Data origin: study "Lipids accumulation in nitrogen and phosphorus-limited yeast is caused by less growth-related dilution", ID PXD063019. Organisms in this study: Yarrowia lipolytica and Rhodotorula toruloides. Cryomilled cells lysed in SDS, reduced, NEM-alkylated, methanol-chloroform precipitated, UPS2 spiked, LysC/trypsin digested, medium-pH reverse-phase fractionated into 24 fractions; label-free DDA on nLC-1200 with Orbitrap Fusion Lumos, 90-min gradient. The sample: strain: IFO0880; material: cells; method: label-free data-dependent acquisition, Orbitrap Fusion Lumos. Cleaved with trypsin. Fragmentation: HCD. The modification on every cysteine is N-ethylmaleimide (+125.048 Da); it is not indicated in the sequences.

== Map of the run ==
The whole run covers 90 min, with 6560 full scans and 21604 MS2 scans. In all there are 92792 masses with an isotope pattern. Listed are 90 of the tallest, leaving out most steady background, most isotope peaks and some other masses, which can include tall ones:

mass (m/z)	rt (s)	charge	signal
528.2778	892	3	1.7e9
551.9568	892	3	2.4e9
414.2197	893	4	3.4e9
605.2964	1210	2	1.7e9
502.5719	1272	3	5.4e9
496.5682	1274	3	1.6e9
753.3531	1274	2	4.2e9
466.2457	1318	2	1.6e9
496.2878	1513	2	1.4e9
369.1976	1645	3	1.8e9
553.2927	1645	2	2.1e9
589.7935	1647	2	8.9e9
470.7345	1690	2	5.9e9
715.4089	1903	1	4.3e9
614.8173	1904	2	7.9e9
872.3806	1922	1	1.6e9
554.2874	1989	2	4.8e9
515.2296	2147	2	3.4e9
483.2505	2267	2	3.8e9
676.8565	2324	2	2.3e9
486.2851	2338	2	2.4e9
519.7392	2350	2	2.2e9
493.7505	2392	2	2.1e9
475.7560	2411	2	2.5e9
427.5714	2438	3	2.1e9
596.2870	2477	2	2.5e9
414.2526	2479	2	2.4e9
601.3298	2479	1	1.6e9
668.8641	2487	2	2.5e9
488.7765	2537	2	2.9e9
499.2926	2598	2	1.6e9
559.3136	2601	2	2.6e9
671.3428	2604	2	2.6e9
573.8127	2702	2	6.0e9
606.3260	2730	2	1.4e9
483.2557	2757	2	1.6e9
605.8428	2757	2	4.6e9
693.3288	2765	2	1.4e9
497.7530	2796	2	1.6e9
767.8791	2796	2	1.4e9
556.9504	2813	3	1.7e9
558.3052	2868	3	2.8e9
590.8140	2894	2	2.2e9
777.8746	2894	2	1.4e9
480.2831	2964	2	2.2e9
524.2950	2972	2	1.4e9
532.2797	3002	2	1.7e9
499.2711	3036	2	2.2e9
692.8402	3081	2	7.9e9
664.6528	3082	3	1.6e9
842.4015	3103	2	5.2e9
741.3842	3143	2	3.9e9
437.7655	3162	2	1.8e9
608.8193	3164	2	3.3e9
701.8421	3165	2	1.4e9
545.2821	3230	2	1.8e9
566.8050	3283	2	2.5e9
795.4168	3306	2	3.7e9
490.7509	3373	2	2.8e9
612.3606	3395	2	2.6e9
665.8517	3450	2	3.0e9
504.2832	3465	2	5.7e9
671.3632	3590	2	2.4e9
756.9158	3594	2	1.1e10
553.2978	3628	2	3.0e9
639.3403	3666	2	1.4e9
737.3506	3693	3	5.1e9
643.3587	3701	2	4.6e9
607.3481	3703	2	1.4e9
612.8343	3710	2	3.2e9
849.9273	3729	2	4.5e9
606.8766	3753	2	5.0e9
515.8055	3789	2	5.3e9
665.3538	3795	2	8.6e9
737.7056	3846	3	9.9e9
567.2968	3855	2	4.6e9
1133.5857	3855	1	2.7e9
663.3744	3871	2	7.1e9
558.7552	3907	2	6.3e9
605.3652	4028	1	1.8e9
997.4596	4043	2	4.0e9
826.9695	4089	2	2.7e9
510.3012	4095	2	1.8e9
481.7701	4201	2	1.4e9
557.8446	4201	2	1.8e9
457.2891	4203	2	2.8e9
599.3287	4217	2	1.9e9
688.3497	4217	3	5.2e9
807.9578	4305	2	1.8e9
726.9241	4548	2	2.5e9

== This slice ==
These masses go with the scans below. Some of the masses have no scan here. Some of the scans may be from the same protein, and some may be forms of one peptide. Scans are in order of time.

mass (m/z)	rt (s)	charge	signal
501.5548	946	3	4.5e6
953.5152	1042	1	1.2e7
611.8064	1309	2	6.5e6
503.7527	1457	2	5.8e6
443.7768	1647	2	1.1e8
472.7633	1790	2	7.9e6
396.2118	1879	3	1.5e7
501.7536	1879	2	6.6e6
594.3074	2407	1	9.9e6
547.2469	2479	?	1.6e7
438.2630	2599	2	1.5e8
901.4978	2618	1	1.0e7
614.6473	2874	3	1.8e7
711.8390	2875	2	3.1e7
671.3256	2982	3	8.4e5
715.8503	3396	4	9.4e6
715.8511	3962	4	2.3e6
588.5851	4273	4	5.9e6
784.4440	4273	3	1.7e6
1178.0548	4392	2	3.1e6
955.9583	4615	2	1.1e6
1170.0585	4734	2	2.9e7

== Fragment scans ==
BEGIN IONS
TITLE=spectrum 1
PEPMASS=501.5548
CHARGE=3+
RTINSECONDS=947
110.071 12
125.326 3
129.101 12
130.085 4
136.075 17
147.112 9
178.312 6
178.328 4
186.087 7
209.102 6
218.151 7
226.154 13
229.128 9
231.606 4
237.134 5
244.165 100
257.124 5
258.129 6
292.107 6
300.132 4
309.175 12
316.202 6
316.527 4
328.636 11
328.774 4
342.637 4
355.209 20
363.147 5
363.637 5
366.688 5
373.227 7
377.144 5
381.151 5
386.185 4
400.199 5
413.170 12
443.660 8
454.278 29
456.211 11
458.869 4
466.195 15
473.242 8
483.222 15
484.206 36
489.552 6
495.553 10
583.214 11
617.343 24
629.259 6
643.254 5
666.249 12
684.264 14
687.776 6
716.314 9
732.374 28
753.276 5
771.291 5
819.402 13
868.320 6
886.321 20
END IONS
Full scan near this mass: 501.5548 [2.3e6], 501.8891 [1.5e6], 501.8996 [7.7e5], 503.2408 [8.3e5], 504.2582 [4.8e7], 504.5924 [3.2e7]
Candidate peptides: {"AGDHSDTSDYVHAK": "99%"}
Assignments:
- 454.278: y4
- 732.374: y6
- 617.343: y5
- 355.209: y3
- 886.321: b9
- 136.075: immonium Y
- 684.264: b7
- 819.402: y7
- 666.249: b7-H2O
- 110.071: immonium H
- 129.101: y1-H2O
- 309.175: y5++
- 583.214: b6
- 495.553: precursor-H2O+++
- 147.112: y1
- 716.314: y13++
- 443.660: b9++
- 218.151: y2
- 868.320: b9-H2O
- 209.102: internal HA
- 292.107: b6++
- 381.151: b4
- 366.688: y6++
- 771.291: b8
- 643.254: b12++
- 377.144: b8-H2O++
- 400.199: internal YVH
- 753.276: b8-H2O
- 237.134: internal VH
- 363.147: b4-H2O
- 458.869: y12+++
- 130.085: y1-NH3
- 342.637: b7++

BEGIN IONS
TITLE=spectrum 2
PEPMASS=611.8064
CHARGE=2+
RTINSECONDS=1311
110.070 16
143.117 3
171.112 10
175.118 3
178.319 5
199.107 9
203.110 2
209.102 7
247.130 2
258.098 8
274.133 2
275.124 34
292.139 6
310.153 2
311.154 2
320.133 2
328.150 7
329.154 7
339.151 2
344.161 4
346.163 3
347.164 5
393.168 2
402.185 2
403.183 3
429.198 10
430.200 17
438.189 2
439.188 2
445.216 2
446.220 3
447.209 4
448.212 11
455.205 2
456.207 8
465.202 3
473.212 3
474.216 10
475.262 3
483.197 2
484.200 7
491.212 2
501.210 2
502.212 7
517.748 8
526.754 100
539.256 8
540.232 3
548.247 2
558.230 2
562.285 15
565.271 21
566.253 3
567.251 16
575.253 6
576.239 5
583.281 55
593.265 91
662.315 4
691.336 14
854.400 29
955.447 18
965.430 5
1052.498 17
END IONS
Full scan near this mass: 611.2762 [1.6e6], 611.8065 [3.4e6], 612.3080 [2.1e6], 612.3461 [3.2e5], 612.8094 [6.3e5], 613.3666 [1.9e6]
Candidate peptides: {"VAPTYESAQTR": "99%"}
Assignments:
- 526.754: y9++
- 854.400: y7
- 955.447: y8
- 1052.498: y9
- 691.336: y6
- 171.112: b2
- 517.748: y9-H2O++
- 475.262: y4
- 143.117: a2
- 175.118: y1
- 491.212: internal PTYE

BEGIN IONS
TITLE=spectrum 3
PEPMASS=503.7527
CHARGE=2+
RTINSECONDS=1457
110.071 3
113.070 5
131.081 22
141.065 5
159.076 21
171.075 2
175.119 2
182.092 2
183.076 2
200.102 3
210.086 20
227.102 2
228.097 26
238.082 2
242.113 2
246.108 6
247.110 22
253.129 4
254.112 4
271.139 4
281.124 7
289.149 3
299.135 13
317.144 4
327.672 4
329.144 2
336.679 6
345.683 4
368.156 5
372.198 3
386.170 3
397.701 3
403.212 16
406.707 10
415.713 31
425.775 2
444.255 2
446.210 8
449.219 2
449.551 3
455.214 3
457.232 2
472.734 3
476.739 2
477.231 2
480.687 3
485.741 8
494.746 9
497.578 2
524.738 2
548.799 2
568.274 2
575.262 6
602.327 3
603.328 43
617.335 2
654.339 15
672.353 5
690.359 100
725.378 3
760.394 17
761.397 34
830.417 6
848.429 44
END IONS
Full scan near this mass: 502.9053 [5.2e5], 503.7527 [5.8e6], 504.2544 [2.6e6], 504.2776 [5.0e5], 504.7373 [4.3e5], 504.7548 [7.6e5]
Candidate peptides: {"GTSASTVRPM": "99%"}
Assignments:
- 690.359: y6
- 848.429: y8
- 603.328: y5
- 761.397: y7
- 415.713: y8-H2O++
- 228.097: b3-H2O
- 131.081: a2
- 247.110: y2
- 159.076: b2
- 760.394: b8
- 403.212: y3
- 299.135: b4-H2O
- 494.746: precursor-H2O++
- 830.417: y8-H2O
- 336.679: y6-H2O++
- 246.108: b3
- 141.065: b2-H2O
- 672.353: y6-H2O
- 317.144: b4
- 345.683: y6++
- 372.198: y7-H2O++
- 386.170: b5-H2O
- 289.149: a4
- 444.255: internal STVR

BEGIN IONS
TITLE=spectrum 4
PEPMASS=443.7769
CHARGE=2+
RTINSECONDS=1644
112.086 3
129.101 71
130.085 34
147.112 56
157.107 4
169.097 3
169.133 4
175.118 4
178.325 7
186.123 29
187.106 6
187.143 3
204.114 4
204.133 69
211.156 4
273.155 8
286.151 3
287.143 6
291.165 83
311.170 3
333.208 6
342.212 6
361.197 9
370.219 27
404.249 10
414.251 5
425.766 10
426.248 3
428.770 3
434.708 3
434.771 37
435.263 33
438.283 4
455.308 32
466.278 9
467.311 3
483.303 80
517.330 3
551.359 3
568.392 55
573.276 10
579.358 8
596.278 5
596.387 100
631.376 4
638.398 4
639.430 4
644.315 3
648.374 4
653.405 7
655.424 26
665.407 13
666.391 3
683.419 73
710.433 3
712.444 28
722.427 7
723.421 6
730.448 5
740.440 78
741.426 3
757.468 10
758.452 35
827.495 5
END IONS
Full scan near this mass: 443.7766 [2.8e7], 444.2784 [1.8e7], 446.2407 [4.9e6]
Candidate peptides: {"RVNLLSGK": "99%"}
Assignments:
- 596.387: b5
- 291.165: y3
- 483.303: b4
- 740.440: b7
- 683.419: b6
- 129.101: y1-H2O
- 204.133: y2
- 147.112: y1
- 568.392: a5
- 434.771: precursor-H2O++
- 130.085: y1-NH3
- 435.263: precursor-NH3++
- 455.308: a4
- 186.123: y2-H2O
- 712.444: a7
- 370.219: b3
- 655.424: a6
- 665.407: b6-H2O
- 404.249: y4
- 466.278: b4-NH3
- 579.358: b5-NH3
- 273.155: y3-H2O
- 722.427: b7-H2O
- 187.106: y2-NH3
- 342.212: b6++
- 333.208: b6-H2O++
- 730.448: y7
- 631.376: y6
- 666.391: b6-NH3
- 517.330: y5
- 112.086: immonium R-NH3

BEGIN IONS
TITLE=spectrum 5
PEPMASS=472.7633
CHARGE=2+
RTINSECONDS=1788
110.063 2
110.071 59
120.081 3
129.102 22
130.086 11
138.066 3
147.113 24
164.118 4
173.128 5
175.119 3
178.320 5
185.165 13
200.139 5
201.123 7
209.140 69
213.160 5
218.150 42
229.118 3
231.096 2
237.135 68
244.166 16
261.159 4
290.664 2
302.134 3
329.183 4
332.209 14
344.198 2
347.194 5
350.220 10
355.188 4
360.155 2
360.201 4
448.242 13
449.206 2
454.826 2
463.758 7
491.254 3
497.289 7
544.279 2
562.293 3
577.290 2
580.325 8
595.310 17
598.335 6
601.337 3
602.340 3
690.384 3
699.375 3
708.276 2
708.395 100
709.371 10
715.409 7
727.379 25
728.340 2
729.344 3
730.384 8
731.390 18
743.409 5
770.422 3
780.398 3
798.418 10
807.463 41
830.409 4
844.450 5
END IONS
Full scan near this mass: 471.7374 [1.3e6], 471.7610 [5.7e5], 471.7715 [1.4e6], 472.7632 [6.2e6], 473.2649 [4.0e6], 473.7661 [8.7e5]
Candidate peptides: {"HVLFTEAK": "99%"}
Assignments:
- 708.395: y6
- 209.140: a2
- 237.135: b2
- 110.071: immonium H
- 218.150: y2
- 807.463: y7
- 727.379: b6
- 147.113: y1
- 129.102: y1-H2O
- 595.310: y5
- 332.209: b3-H2O
- 185.165: internal VL-CO
- 448.242: y4
- 130.086: y1-NH3
- 798.418: b7
- 709.371: b6-H2O
- 350.220: b3
- 580.325: b5-H2O
- 497.289: b4
- 463.758: precursor-H2O++
- 201.123: y2-NH3
- 598.335: b5
- 213.160: internal VL
- 347.194: y3
- 200.139: y2-H2O
- 329.183: y3-H2O
- 261.159: internal LF
- 355.188: b6-H2O++
- 491.254: internal LFTE
- 770.422: a7
- 302.134: internal TEA
- 690.384: y6-H2O
- 780.398: b7-H2O
- 120.081: immonium F
- 449.206: internal FTEA
- 290.664: b5-H2O++

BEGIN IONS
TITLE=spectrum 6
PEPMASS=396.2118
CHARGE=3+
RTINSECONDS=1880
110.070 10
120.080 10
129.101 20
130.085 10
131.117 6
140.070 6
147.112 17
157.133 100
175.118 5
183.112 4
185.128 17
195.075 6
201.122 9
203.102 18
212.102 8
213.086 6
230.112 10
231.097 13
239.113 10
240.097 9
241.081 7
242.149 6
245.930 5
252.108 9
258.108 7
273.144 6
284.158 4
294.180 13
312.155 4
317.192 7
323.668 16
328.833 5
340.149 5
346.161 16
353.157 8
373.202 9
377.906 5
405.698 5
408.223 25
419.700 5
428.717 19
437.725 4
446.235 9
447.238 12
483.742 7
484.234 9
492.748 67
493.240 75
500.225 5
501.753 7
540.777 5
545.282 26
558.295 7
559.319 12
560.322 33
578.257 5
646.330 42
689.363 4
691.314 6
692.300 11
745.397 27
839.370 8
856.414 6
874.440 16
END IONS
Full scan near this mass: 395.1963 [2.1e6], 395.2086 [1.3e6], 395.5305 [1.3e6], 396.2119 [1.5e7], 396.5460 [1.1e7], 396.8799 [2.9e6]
Candidate peptides: {"ALQEVTHNFK": "99%"}
Assignments:
- 157.133: a2
- 493.240: y8-NH3++
- 492.748: y8-H2O++
- 646.330: y5
- 745.397: y6
- 545.282: y4
- 408.223: y3
- 129.101: y1-H2O
- 428.717: y7-H2O++
- 185.128: b2
- 147.112: y1
- 874.440: y7
- 323.668: y5++
- 294.180: y2
- 120.080: immonium F
- 130.085: y1-NH3
- 110.070: immonium H
- 239.113: internal TH
- 230.112: internal QE-CO
- 201.122: internal VT
- 373.202: y6++
- 240.097: internal QE-H2O
- 252.108: internal HN
- 353.157: internal THN
- 258.108: internal QE
- 558.295: y9++
- 501.753: y8++
- 273.144: y4++
- 242.149: internal LQ
- 500.225: internal THNF
- 437.725: y7++
- 183.112: internal VT-H2O

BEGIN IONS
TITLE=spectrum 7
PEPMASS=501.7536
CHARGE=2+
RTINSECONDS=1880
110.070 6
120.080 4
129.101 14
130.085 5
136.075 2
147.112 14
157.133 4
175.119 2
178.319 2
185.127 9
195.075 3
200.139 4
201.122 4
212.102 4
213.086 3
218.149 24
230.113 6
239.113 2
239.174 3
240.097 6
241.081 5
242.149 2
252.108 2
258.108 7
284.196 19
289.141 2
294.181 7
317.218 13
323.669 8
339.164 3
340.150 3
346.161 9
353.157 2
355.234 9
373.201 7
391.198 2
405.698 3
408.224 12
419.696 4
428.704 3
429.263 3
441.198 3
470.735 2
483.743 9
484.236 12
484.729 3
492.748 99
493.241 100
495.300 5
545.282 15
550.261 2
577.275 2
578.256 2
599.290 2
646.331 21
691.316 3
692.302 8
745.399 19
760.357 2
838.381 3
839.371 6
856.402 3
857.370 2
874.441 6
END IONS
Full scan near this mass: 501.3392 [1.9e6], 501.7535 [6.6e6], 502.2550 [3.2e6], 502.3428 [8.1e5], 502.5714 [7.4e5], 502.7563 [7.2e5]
Compared with scan 6, the neutral mass is about 184.12 Da lighter. The two peak together, so the shorter may have broken off the longer in the ion source. Shared peaks include that scan's y2, y3, y4, y5, y5++, y6, y6++ and y7.
Candidate peptides: {"QEVTHNFK": "99%"}
Assignments:
- 493.241: precursor-NH3++
- 492.748: precursor-H2O++
- 646.331: y5
- 745.399: y6
- 545.282: y4
- 147.112: y1
- 129.101: y1-H2O
- 408.224: y3
- 346.161: b6-H2O++
- 692.302: b6-NH3
- 323.669: y5++
- 294.181: y2
- 258.108: b2
- 373.201: y6++
- 110.070: immonium H
- 230.113: a2
- 240.097: b2-H2O
- 874.441: y7
- 839.371: b7-NH3
- 130.085: y1-NH3
- 241.081: b2-NH3
- 419.696: b7-H2O++
- 201.122: internal VT
- 120.080: immonium F
- 691.316: b6-H2O
- 838.381: b7-H2O
- 428.704: b7++
- 339.164: b3-H2O
- 856.402: b7
- 441.198: b4-NH3
- 340.150: b3-NH3
- 577.275: b5-H2O
- 391.198: y3-NH3
- 252.108: internal HN
- 239.113: internal TH
- 353.157: internal THN
- 289.141: b5-H2O++
- 578.256: b5-NH3

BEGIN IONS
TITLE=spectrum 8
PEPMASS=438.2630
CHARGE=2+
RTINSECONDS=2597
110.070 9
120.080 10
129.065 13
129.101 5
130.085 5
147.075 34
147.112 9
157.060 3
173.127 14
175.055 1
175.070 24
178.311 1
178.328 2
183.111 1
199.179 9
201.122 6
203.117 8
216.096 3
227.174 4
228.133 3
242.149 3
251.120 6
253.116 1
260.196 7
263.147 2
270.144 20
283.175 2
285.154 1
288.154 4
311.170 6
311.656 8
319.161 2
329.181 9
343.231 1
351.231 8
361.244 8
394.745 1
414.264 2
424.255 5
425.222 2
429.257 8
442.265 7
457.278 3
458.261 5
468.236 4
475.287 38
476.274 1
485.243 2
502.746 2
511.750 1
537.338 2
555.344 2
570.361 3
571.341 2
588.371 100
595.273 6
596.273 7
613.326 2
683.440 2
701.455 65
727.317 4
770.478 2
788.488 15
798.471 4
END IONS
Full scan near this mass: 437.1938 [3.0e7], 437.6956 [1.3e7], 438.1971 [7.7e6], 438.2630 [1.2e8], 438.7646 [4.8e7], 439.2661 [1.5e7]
Candidate peptides: {"SSIINTLK": "65%", "SSLINTLK": "35%"}
Mass alone cannot separate the I and L versions.
Assignments for the leading candidate:
- 588.371: y5
- 701.455: y6
- 475.287: y4
- 147.075: a2
- 175.070: b2
- 270.144: b3-H2O
- 788.488: y7
- 173.127: internal SI-CO
- 329.181: internal INT
- 147.112: y1
- 199.179: internal II-CO
- 361.244: y3
- 351.231: y6++
- 429.257: precursor-H2O++
- 442.265: internal IINT
- 260.196: y2
- 311.170: internal INT-H2O
- 201.122: internal SI
- 130.085: y1-NH3
- 458.261: y4-NH3
- 129.101: y1-H2O
- 227.174: internal II
- 288.154: b3
- 570.361: y5-H2O
- 457.278: y4-H2O
- 228.133: internal IN
- 216.096: internal NT
- 157.060: b2-H2O
- 770.478: y7-H2O
- 571.341: y5-NH3
- 683.440: y6-H2O
- 183.111: internal SI-H2O
- 394.745: y7++
- 343.231: y3-H2O

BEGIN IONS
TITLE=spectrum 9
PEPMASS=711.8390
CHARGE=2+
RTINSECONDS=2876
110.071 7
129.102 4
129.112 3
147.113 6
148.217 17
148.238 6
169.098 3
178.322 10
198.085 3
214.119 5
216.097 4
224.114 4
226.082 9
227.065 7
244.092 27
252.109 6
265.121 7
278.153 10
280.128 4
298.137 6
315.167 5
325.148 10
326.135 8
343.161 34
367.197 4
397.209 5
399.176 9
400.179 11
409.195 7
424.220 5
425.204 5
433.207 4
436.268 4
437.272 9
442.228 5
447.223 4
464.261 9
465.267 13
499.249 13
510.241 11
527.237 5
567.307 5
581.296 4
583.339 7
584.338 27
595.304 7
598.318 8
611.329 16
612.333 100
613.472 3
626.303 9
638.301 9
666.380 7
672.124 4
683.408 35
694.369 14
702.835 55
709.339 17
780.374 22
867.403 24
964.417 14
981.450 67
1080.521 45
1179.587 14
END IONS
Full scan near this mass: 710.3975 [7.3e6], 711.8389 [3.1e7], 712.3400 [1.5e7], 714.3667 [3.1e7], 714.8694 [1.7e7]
Candidate peptides: {"QDVVNSAAQTMMK": "99%"}
Assignments:
- 981.450: y9
- 702.835: precursor-H2O++
- 1080.521: y10
- 343.161: b3
- 244.092: b2
- 867.403: y8
- 780.374: y7
- 709.339: y6
- 1179.587: y11
- 964.417: y9-NH3
- 510.241: y4
- 278.153: y2
- 325.148: b3-H2O
- 226.082: b2-H2O
- 638.301: y5
- 326.135: b3-NH3
- 227.065: b2-NH3
- 409.195: y3
- 147.113: y1
- 214.119: internal VN
- 315.167: a3
- 425.204: b4-NH3
- 424.220: b4-H2O
- 442.228: b4
- 216.097: a2
- 129.102: y1-H2O
- 581.296: y11-H2O++

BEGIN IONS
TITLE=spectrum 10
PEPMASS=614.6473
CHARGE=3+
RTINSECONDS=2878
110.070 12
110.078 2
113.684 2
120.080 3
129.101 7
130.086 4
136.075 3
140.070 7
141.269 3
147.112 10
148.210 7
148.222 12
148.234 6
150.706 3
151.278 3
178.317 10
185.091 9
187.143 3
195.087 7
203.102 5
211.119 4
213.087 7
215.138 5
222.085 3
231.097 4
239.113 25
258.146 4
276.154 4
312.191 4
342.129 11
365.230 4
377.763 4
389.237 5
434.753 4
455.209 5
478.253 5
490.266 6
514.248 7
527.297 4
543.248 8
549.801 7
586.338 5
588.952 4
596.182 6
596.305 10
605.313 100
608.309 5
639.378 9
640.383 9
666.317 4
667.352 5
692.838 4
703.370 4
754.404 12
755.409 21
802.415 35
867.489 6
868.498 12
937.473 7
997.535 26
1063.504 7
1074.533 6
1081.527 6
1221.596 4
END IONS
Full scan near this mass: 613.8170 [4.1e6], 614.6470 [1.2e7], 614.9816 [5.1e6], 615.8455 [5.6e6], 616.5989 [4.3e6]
Candidate peptides: {"THPTIAFHASINNSFGK": "90%"}
Assignments:
- 802.415: y15++
- 239.113: b2
- 110.070: immonium H
- 147.112: y1
- 937.473: y9
- 129.101: y1-H2O
- 1074.533: y10
- 667.352: internal PTIAFH
- 130.086: y1-NH3
- 1221.596: y11
- 666.317: y6
- 312.191: internal PTI
- 211.119: a2
- 703.370: y13++
- 120.080: immonium F
Likely co-fragmented peptide: ETELDLHLEK (2+, m/z 613.82): b2 231.097, y2 276.154, y3 389.237, y5 639.378, y6 754.404, y7 867.489

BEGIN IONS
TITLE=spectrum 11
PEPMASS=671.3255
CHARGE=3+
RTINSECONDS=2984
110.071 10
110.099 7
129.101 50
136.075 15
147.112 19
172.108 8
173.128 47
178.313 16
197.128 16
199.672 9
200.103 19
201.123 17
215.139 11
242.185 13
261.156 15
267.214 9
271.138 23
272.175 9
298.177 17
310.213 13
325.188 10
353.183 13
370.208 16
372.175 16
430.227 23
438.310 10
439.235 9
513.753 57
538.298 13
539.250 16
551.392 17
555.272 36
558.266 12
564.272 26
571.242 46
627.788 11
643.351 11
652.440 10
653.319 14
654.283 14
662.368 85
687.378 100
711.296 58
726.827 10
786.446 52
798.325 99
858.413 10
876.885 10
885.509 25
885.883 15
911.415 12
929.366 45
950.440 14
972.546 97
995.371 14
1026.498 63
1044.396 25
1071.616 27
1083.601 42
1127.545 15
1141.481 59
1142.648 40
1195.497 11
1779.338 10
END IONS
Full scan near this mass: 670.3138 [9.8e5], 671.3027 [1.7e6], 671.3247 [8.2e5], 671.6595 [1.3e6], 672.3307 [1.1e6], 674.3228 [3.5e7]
Candidate peptides: {"KLPVLTTNTDMSGDDYNK": "99%"}
Assignments:
- 798.325: y7
- 711.296: y6
- 129.101: y1-H2O
- 929.366: y8
- 1083.601: b10
- 1044.396: y9
- 430.227: internal LTTN
- 147.112: y1
- 551.392: b5
- 539.250: y4
- 136.075: immonium Y
- 885.883: y16++
- 261.156: y2
- 654.283: y5
- 242.185: b2
- 310.213: internal LPV
- 652.440: b6
- 438.310: b4
- 876.885: y16-H2O++

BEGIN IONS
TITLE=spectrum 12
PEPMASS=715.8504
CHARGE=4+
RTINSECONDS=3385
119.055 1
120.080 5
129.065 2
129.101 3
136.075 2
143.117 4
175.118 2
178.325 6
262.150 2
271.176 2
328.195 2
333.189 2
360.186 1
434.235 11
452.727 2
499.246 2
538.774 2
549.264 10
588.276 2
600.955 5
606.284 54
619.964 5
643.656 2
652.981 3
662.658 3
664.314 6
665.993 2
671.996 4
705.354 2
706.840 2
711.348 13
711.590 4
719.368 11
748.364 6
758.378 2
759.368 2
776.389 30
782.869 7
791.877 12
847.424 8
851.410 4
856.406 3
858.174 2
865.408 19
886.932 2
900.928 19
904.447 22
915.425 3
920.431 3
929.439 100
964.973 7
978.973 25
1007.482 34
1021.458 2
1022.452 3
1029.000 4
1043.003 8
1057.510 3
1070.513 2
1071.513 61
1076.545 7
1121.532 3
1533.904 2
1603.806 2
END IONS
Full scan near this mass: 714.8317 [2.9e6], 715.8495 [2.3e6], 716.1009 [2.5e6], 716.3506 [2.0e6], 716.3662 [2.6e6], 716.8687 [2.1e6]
Candidate peptides: {"LIADRDDRDEQPASFAGVGAGLGDTASR": "99%"}
Assignments:
- 929.439: b17++
- 1071.513: b21++
- 606.284: y6
- 1007.482: b19++
- 776.389: y8
- 978.973: b18++
- 904.447: y10
- 865.408: b15++
- 900.928: b16++
- 711.348: precursor-H2O++++
- 791.877: b14++
- 719.368: y7
- 434.235: y4
- 549.264: y5
- 1043.003: b20++
- 847.424: y9
- 782.869: b14-H2O++
- 664.314: b11++
- 748.364: b13++
- 619.964: b17+++
- 600.955: b16+++
- 120.080: immonium F
- 711.590: precursor-NH3++++
- 671.996: b19+++
- 920.431: b17-H2O++
- 856.406: b15-H2O++
- 652.981: b18+++
- 886.932: y19-H2O++
- 175.118: y1
- 262.150: y2
- 1070.513: b9
- 588.276: y6-H2O
- 129.065: internal AG
- 758.378: y8-H2O
- 499.246: b13+++
- 759.368: y8-NH3
- 452.727: y10++
- 333.189: y3
- 360.186: y7++

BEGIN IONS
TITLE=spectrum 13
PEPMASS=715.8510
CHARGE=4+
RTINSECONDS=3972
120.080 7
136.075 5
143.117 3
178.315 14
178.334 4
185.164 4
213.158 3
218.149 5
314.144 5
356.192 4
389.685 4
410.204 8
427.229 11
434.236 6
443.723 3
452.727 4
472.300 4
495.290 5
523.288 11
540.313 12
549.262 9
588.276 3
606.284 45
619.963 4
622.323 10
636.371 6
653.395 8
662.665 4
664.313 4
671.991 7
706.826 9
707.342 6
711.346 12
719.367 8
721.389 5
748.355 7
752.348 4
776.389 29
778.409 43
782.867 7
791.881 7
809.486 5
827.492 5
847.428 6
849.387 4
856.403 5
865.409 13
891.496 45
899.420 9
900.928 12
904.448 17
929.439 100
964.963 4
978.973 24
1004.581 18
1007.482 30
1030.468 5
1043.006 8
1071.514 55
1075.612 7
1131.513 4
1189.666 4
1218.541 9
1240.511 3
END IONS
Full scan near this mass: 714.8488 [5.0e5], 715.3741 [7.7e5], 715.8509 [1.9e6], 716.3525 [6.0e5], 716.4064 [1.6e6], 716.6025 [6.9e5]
The same precursor as scan 12, but 10 min later. Recurring here: scan 12's y4, y5, y6, y7, y8, y9, y10 and y10++.
Candidate peptides: {"LIADRDDRDEQPASFAGVGAGLGDTASR": "90%"}
Assignments:
- 929.439: b17++
- 1071.514: b21++
- 606.284: y6
- 1007.482: b19++
- 776.389: y8
- 978.973: b18++
- 904.448: y10
- 865.409: b15++
- 900.928: b16++
- 711.346: precursor-H2O++++
- 549.262: y5
- 719.367: y7
- 1043.006: b20++
- 791.881: b14++
- 671.991: b19+++
- 120.080: immonium F
- 748.355: b13++
- 782.867: b14-H2O++
- 847.428: y9
- 434.236: y4
- 856.403: b15-H2O++
- 619.963: b17+++
- 452.727: y10++
- 664.313: b11++
- 588.276: y6-H2O
- 443.723: y10-H2O++

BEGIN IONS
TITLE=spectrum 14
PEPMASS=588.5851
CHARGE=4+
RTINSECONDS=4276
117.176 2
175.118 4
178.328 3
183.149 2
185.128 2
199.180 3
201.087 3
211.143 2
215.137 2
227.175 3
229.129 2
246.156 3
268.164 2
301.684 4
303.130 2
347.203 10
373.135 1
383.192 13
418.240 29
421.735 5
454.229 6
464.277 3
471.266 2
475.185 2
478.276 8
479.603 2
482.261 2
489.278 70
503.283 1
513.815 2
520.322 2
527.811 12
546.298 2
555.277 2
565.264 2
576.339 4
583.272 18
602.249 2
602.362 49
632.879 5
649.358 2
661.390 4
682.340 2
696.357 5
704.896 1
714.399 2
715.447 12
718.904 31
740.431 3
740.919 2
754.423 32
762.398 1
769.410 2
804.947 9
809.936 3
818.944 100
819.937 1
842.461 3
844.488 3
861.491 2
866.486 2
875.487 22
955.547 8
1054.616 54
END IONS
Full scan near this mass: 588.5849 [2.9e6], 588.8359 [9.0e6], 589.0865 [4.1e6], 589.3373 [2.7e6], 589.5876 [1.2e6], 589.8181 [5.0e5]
Candidate peptides: {"IGVIHGHQIVPLGDAEILAATAR": "99%"}
Assignments:
- 818.944: b16++
- 489.278: y5
- 1054.616: b10
- 602.362: y6
- 754.423: b15++
- 718.904: b14++
- 418.240: y4
- 875.487: b17++
- 583.272: internal PLGDAE
- 383.192: internal PLGD
- 715.447: y7
- 527.811: b10++
- 347.203: y3
- 955.547: b9
- 478.276: b9++
- 454.229: internal PLGDA
- 421.735: b8++
- 632.879: b12++
- 301.684: y6++
- 576.339: b11++
- 661.390: b13++
- 175.118: y1
- 199.180: internal IL-CO
- 809.936: b16-H2O++
- 227.175: internal IL
- 201.087: internal AE
- 842.461: b8
- 246.156: y2
- 844.488: y8
- 185.128: internal LA
- 866.486: b17-H2O++
- 649.358: y13++
- 479.603: b14+++
- 714.399: b7
- 546.298: b16+++
- 183.149: internal PL-CO
- 268.164: internal PLG
- 471.266: y5-H2O
- 229.129: y2-NH3
- 520.322: b5
- 211.143: internal PL
- 373.135: internal GDAE
- 503.283: b15+++

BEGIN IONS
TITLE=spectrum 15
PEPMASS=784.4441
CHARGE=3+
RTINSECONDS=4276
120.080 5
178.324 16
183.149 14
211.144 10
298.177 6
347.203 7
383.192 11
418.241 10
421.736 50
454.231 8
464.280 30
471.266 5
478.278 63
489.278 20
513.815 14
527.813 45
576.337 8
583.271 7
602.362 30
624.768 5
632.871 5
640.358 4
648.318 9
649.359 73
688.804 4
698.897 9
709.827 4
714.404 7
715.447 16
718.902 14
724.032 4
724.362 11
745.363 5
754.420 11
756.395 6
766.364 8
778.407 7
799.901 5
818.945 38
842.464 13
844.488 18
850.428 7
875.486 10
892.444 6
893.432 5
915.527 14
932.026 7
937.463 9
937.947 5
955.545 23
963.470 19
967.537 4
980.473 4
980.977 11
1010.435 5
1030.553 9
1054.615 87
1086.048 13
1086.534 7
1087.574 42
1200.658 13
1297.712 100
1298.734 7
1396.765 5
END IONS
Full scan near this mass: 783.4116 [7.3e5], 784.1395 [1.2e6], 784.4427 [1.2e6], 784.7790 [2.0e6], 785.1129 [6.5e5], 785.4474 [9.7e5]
Same neutral mass as scan 14, at another charge and at about the same time. The peaks in common include scan 14's b17++, y3, y4, y5, y6, y7, y8 and y13++.
Candidate peptides: {"IGVIHGHQIVPLGDAEILAATAR": "99%"}
Assignments:
- 1297.712: y13
- 1054.615: b10
- 649.359: y13++
- 478.278: b9++
- 421.736: b8++
- 527.813: b10++
- 1087.574: y11
- 818.945: b16++
- 602.362: y6
- 955.545: b9
- 489.278: y5
- 844.488: y8
- 715.447: y7
- 718.902: b14++
- 915.527: y9
- 183.149: internal PL-CO
- 842.464: b8
- 1200.658: y12
- 754.420: b15++
- 383.192: internal PLGD
- 875.486: b17++
- 211.144: internal PL
- 418.241: y4
- 1030.553: y10
- 698.897: y14++
- 576.337: b11++
- 454.231: internal PLGDA
- 583.271: internal PLGDAE
- 714.404: b7
- 932.026: b18++
- 347.203: y3
- 471.266: y5-H2O
- 640.358: y13-H2O++

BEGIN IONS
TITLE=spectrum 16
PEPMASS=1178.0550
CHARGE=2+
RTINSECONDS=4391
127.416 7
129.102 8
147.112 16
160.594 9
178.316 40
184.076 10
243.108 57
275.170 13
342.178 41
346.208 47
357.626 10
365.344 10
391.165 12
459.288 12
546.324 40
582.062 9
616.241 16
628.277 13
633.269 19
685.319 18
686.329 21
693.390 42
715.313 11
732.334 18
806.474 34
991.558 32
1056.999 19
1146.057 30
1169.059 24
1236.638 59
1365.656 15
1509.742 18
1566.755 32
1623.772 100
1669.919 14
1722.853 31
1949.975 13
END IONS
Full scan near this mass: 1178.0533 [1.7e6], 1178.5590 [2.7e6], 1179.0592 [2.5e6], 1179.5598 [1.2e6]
Candidate peptides: {"NQVSGM[+15.9949]VGGGSEGGMGQLFSLAQK": "99%"}
Assignments:
- 1623.772: y17
- 1236.638: y12
- 243.108: b2
- 346.208: y3
- 693.390: y6
- 342.178: b3
- 546.324: y5
- 806.474: y7
- 991.558: y9
- 1566.755: y16
- 1722.853: y18
- 1146.057: precursor-CH4SO++
- 1169.059: precursor-H2O++
- 1056.999: y22++
- 633.269: b6
- 732.334: b7
- 1509.742: y15
- 147.112: y1
- 616.241: b6-NH3
- 275.170: y2
- 459.288: y4
- 391.165: internal VSGM[+15.9949]
- 715.313: b7-NH3
- 129.102: y1-H2O

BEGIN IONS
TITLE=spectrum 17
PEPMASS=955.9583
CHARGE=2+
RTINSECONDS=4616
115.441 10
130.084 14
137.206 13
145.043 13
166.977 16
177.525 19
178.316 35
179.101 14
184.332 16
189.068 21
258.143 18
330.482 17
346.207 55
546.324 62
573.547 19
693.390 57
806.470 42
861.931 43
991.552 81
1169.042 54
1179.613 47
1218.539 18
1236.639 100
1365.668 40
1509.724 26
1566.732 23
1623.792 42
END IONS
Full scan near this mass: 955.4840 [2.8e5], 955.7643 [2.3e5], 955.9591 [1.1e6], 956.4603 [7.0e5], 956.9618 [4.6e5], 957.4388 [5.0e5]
Against scan 16, this peptide measures about 444.19 Da lighter. The peaks in common include scan 16's y5, y6, y7, y9, y12, y15, y16 and y17.
Candidate peptides: {"GMVGGGSEGGMGQLFSLAQK": "99%"}
Assignments:
- 1236.639: y12
- 991.552: y9
- 546.324: y5
- 693.390: y6
- 346.207: y3
- 1179.613: y11
- 861.931: y18++
- 1623.792: y17
- 806.470: y7
- 1365.668: y13
- 1509.724: y15
- 1566.732: y16
- 189.068: b2
- 1218.539: b14
- 258.143: y2-NH3
- 130.084: y1-NH3

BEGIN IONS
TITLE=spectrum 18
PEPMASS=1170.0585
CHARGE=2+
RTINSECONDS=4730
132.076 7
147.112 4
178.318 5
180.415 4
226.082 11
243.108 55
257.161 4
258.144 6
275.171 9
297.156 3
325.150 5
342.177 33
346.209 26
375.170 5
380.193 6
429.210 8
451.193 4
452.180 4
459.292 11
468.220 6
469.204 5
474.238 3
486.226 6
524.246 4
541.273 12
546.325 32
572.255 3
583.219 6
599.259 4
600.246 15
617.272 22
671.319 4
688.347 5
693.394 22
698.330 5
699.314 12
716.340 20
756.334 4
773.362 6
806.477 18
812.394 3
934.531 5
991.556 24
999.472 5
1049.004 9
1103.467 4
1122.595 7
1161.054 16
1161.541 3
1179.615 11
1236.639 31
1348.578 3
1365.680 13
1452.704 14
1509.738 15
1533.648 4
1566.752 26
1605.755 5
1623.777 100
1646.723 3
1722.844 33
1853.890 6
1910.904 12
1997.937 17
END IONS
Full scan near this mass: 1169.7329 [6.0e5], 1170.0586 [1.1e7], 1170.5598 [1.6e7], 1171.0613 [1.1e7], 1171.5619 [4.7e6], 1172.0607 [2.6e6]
Compared with scan 16, this peptide measures about 15.99 Da lighter. Recurring here: scan 16's y6, y7, y9, y12, y15, y16, y17 and y18. Shifted by that mass, divided by the ion's charge: that scan's b6 to 617.272, b7 to 716.340, y22++ to 1049.004.
Candidate peptides: {"NQVSGMVGGGSEGGMGQLFSLAQK": "99%"}
Assignments:
- 1623.777: y17
- 243.108: b2
- 1722.844: y18
- 342.177: b3
- 546.325: y5
- 1236.639: y12
- 346.209: y3
- 1566.752: y16
- 991.556: y9
- 617.272: b6
- 693.394: y6
- 716.340: b7
- 806.477: y7
- 1997.937: y21
- 1161.054: precursor-H2O++
- 1509.738: y15
- 600.246: b6-NH3
- 1452.704: y14
- 1365.680: y13
- 1910.904: y20
- 699.314: b7-NH3
- 1179.615: y11
- 459.292: y4
- 226.082: b2-NH3
- 1049.004: y22++
- 275.171: y2
- 429.210: b4
- 1122.595: y10
- 258.144: y2-NH3
- 468.220: b5-H2O
- 486.226: b5
- 773.362: b8
- 1853.890: y19
- 698.330: b7-H2O
- 999.472: y21++
- 688.347: a7
- 469.204: b5-NH3
- 325.150: b3-NH3
- 1605.755: y17-H2O
- 934.531: y8
- 375.170: internal VSGM
- 257.161: y2-H2O
- 147.112: y1
- 1103.467: b12
- 599.259: b6-H2O
- 756.334: b8-NH3
- 1533.648: b17
- 812.394: y17++
- 1161.541: precursor-NH3++
- 1646.723: b18

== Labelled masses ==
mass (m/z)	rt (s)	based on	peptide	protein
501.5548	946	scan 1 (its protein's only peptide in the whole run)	AGDHSDTSDYVHAK	HECT-type E3 ubiquitin transferase (A0A0K3C8X7) (rests on one peptide)
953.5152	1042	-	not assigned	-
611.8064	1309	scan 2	VAPTYESAQTR	Nucleolar GTP-binding protein 2 (A0A0K3CET4)
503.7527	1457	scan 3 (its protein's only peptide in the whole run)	GTSASTVRPM	Uncharacterized protein (A0A2T0A4H2) (rests on one peptide)
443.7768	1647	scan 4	RVNLLSGK	Nucleolar GTP-binding protein 2 (A0A0K3CET4)
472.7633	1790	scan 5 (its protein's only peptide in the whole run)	HVLFTEAK	FGENESH: predicted gene_2.578 protein (A0A0K3C9H0) (rests on one peptide)
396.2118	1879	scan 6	ALQEVTHNFK	BY PROTMAP: gi|342321216|gb|EGU13151.1| Peroxin Pex14/17-Penicillium chrysogenum [Rhodotorula glutinis ATCC 204091] (A0A0K3CK35)
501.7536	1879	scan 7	QEVTHNFK	BY PROTMAP: gi|342321216|gb|EGU13151.1| Peroxin Pex14/17-Penicillium chrysogenum [Rhodotorula glutinis ATCC 204091] (A0A0K3CK35)
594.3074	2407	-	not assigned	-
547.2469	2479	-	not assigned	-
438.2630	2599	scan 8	SSIINTLK (I or L uncertain)	Nucleolar GTP-binding protein 2 (A0A0K3CET4)
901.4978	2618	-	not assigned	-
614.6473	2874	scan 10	THPTIAFHASINNSFGK	Nucleolar GTP-binding protein 2 (A0A0K3CET4)
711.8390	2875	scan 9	QDVVNSAAQTMMK	RHTO0S28e01530g1_1 (A0A061BRF8)
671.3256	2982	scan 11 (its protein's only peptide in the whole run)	KLPVLTTNTDMSGDDYNK	FY-rich domain containing protein (A0A511KDU3) (rests on one peptide)
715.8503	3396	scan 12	LIADRDDRDEQPASFAGVGAGLGDTASR	FGENESH: predicted gene_8.422 protein (A0A0K3CNF1)
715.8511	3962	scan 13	LIADRDDRDEQPASFAGVGAGLGDTASR	FGENESH: predicted gene_8.422 protein (A0A0K3CNF1)
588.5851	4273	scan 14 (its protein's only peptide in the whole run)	IGVIHGHQIVPLGDAEILAATAR	Vacuolar protein sorting-associated protein 29 (A0A0K3CEM8) (rests on one peptide)
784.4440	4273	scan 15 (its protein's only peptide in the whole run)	IGVIHGHQIVPLGDAEILAATAR	Vacuolar protein sorting-associated protein 29 (A0A0K3CEM8) (rests on one peptide)
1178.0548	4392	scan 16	NQVSGM[+15.9949]VGGGSEGGMGQLFSLAQK	RHTO0S28e01530g1_1 (A0A061BRF8)
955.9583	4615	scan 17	GMVGGGSEGGMGQLFSLAQK	RHTO0S28e01530g1_1 (A0A061BRF8)
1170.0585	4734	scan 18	NQVSGMVGGGSEGGMGQLFSLAQK	RHTO0S28e01530g1_1 (A0A061BRF8)

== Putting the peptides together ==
- Scans 2, 4, 8 and 10: 4 peptides of Nucleolar GTP-binding protein 2 (FGENESH: predicted gene_5.436, A0A0K3CET4). These scans cover residues 156-163, 413-429, 462-469 and 1244-1254 of its 1427 residues.
- Scans 6 and 7: 2 peptides of BY PROTMAP: gi|342321216|gb|EGU13151.1| Peroxin Pex14/17-Penicillium chrysogenum [Rhodotorula glutinis ATCC 204091] (FGENESH: predicted gene_12.85, A0A0K3CK35). These scans cover residues 290-299 of its 326 residues.
- Scans 9, 16, 17 and 18: 3 peptides of RHTO0S28e01530g1_1 (RHTO0S_28e01530g, A0A061BRF8). These scans cover residues 222-234 and 239-262 of its 264 residues.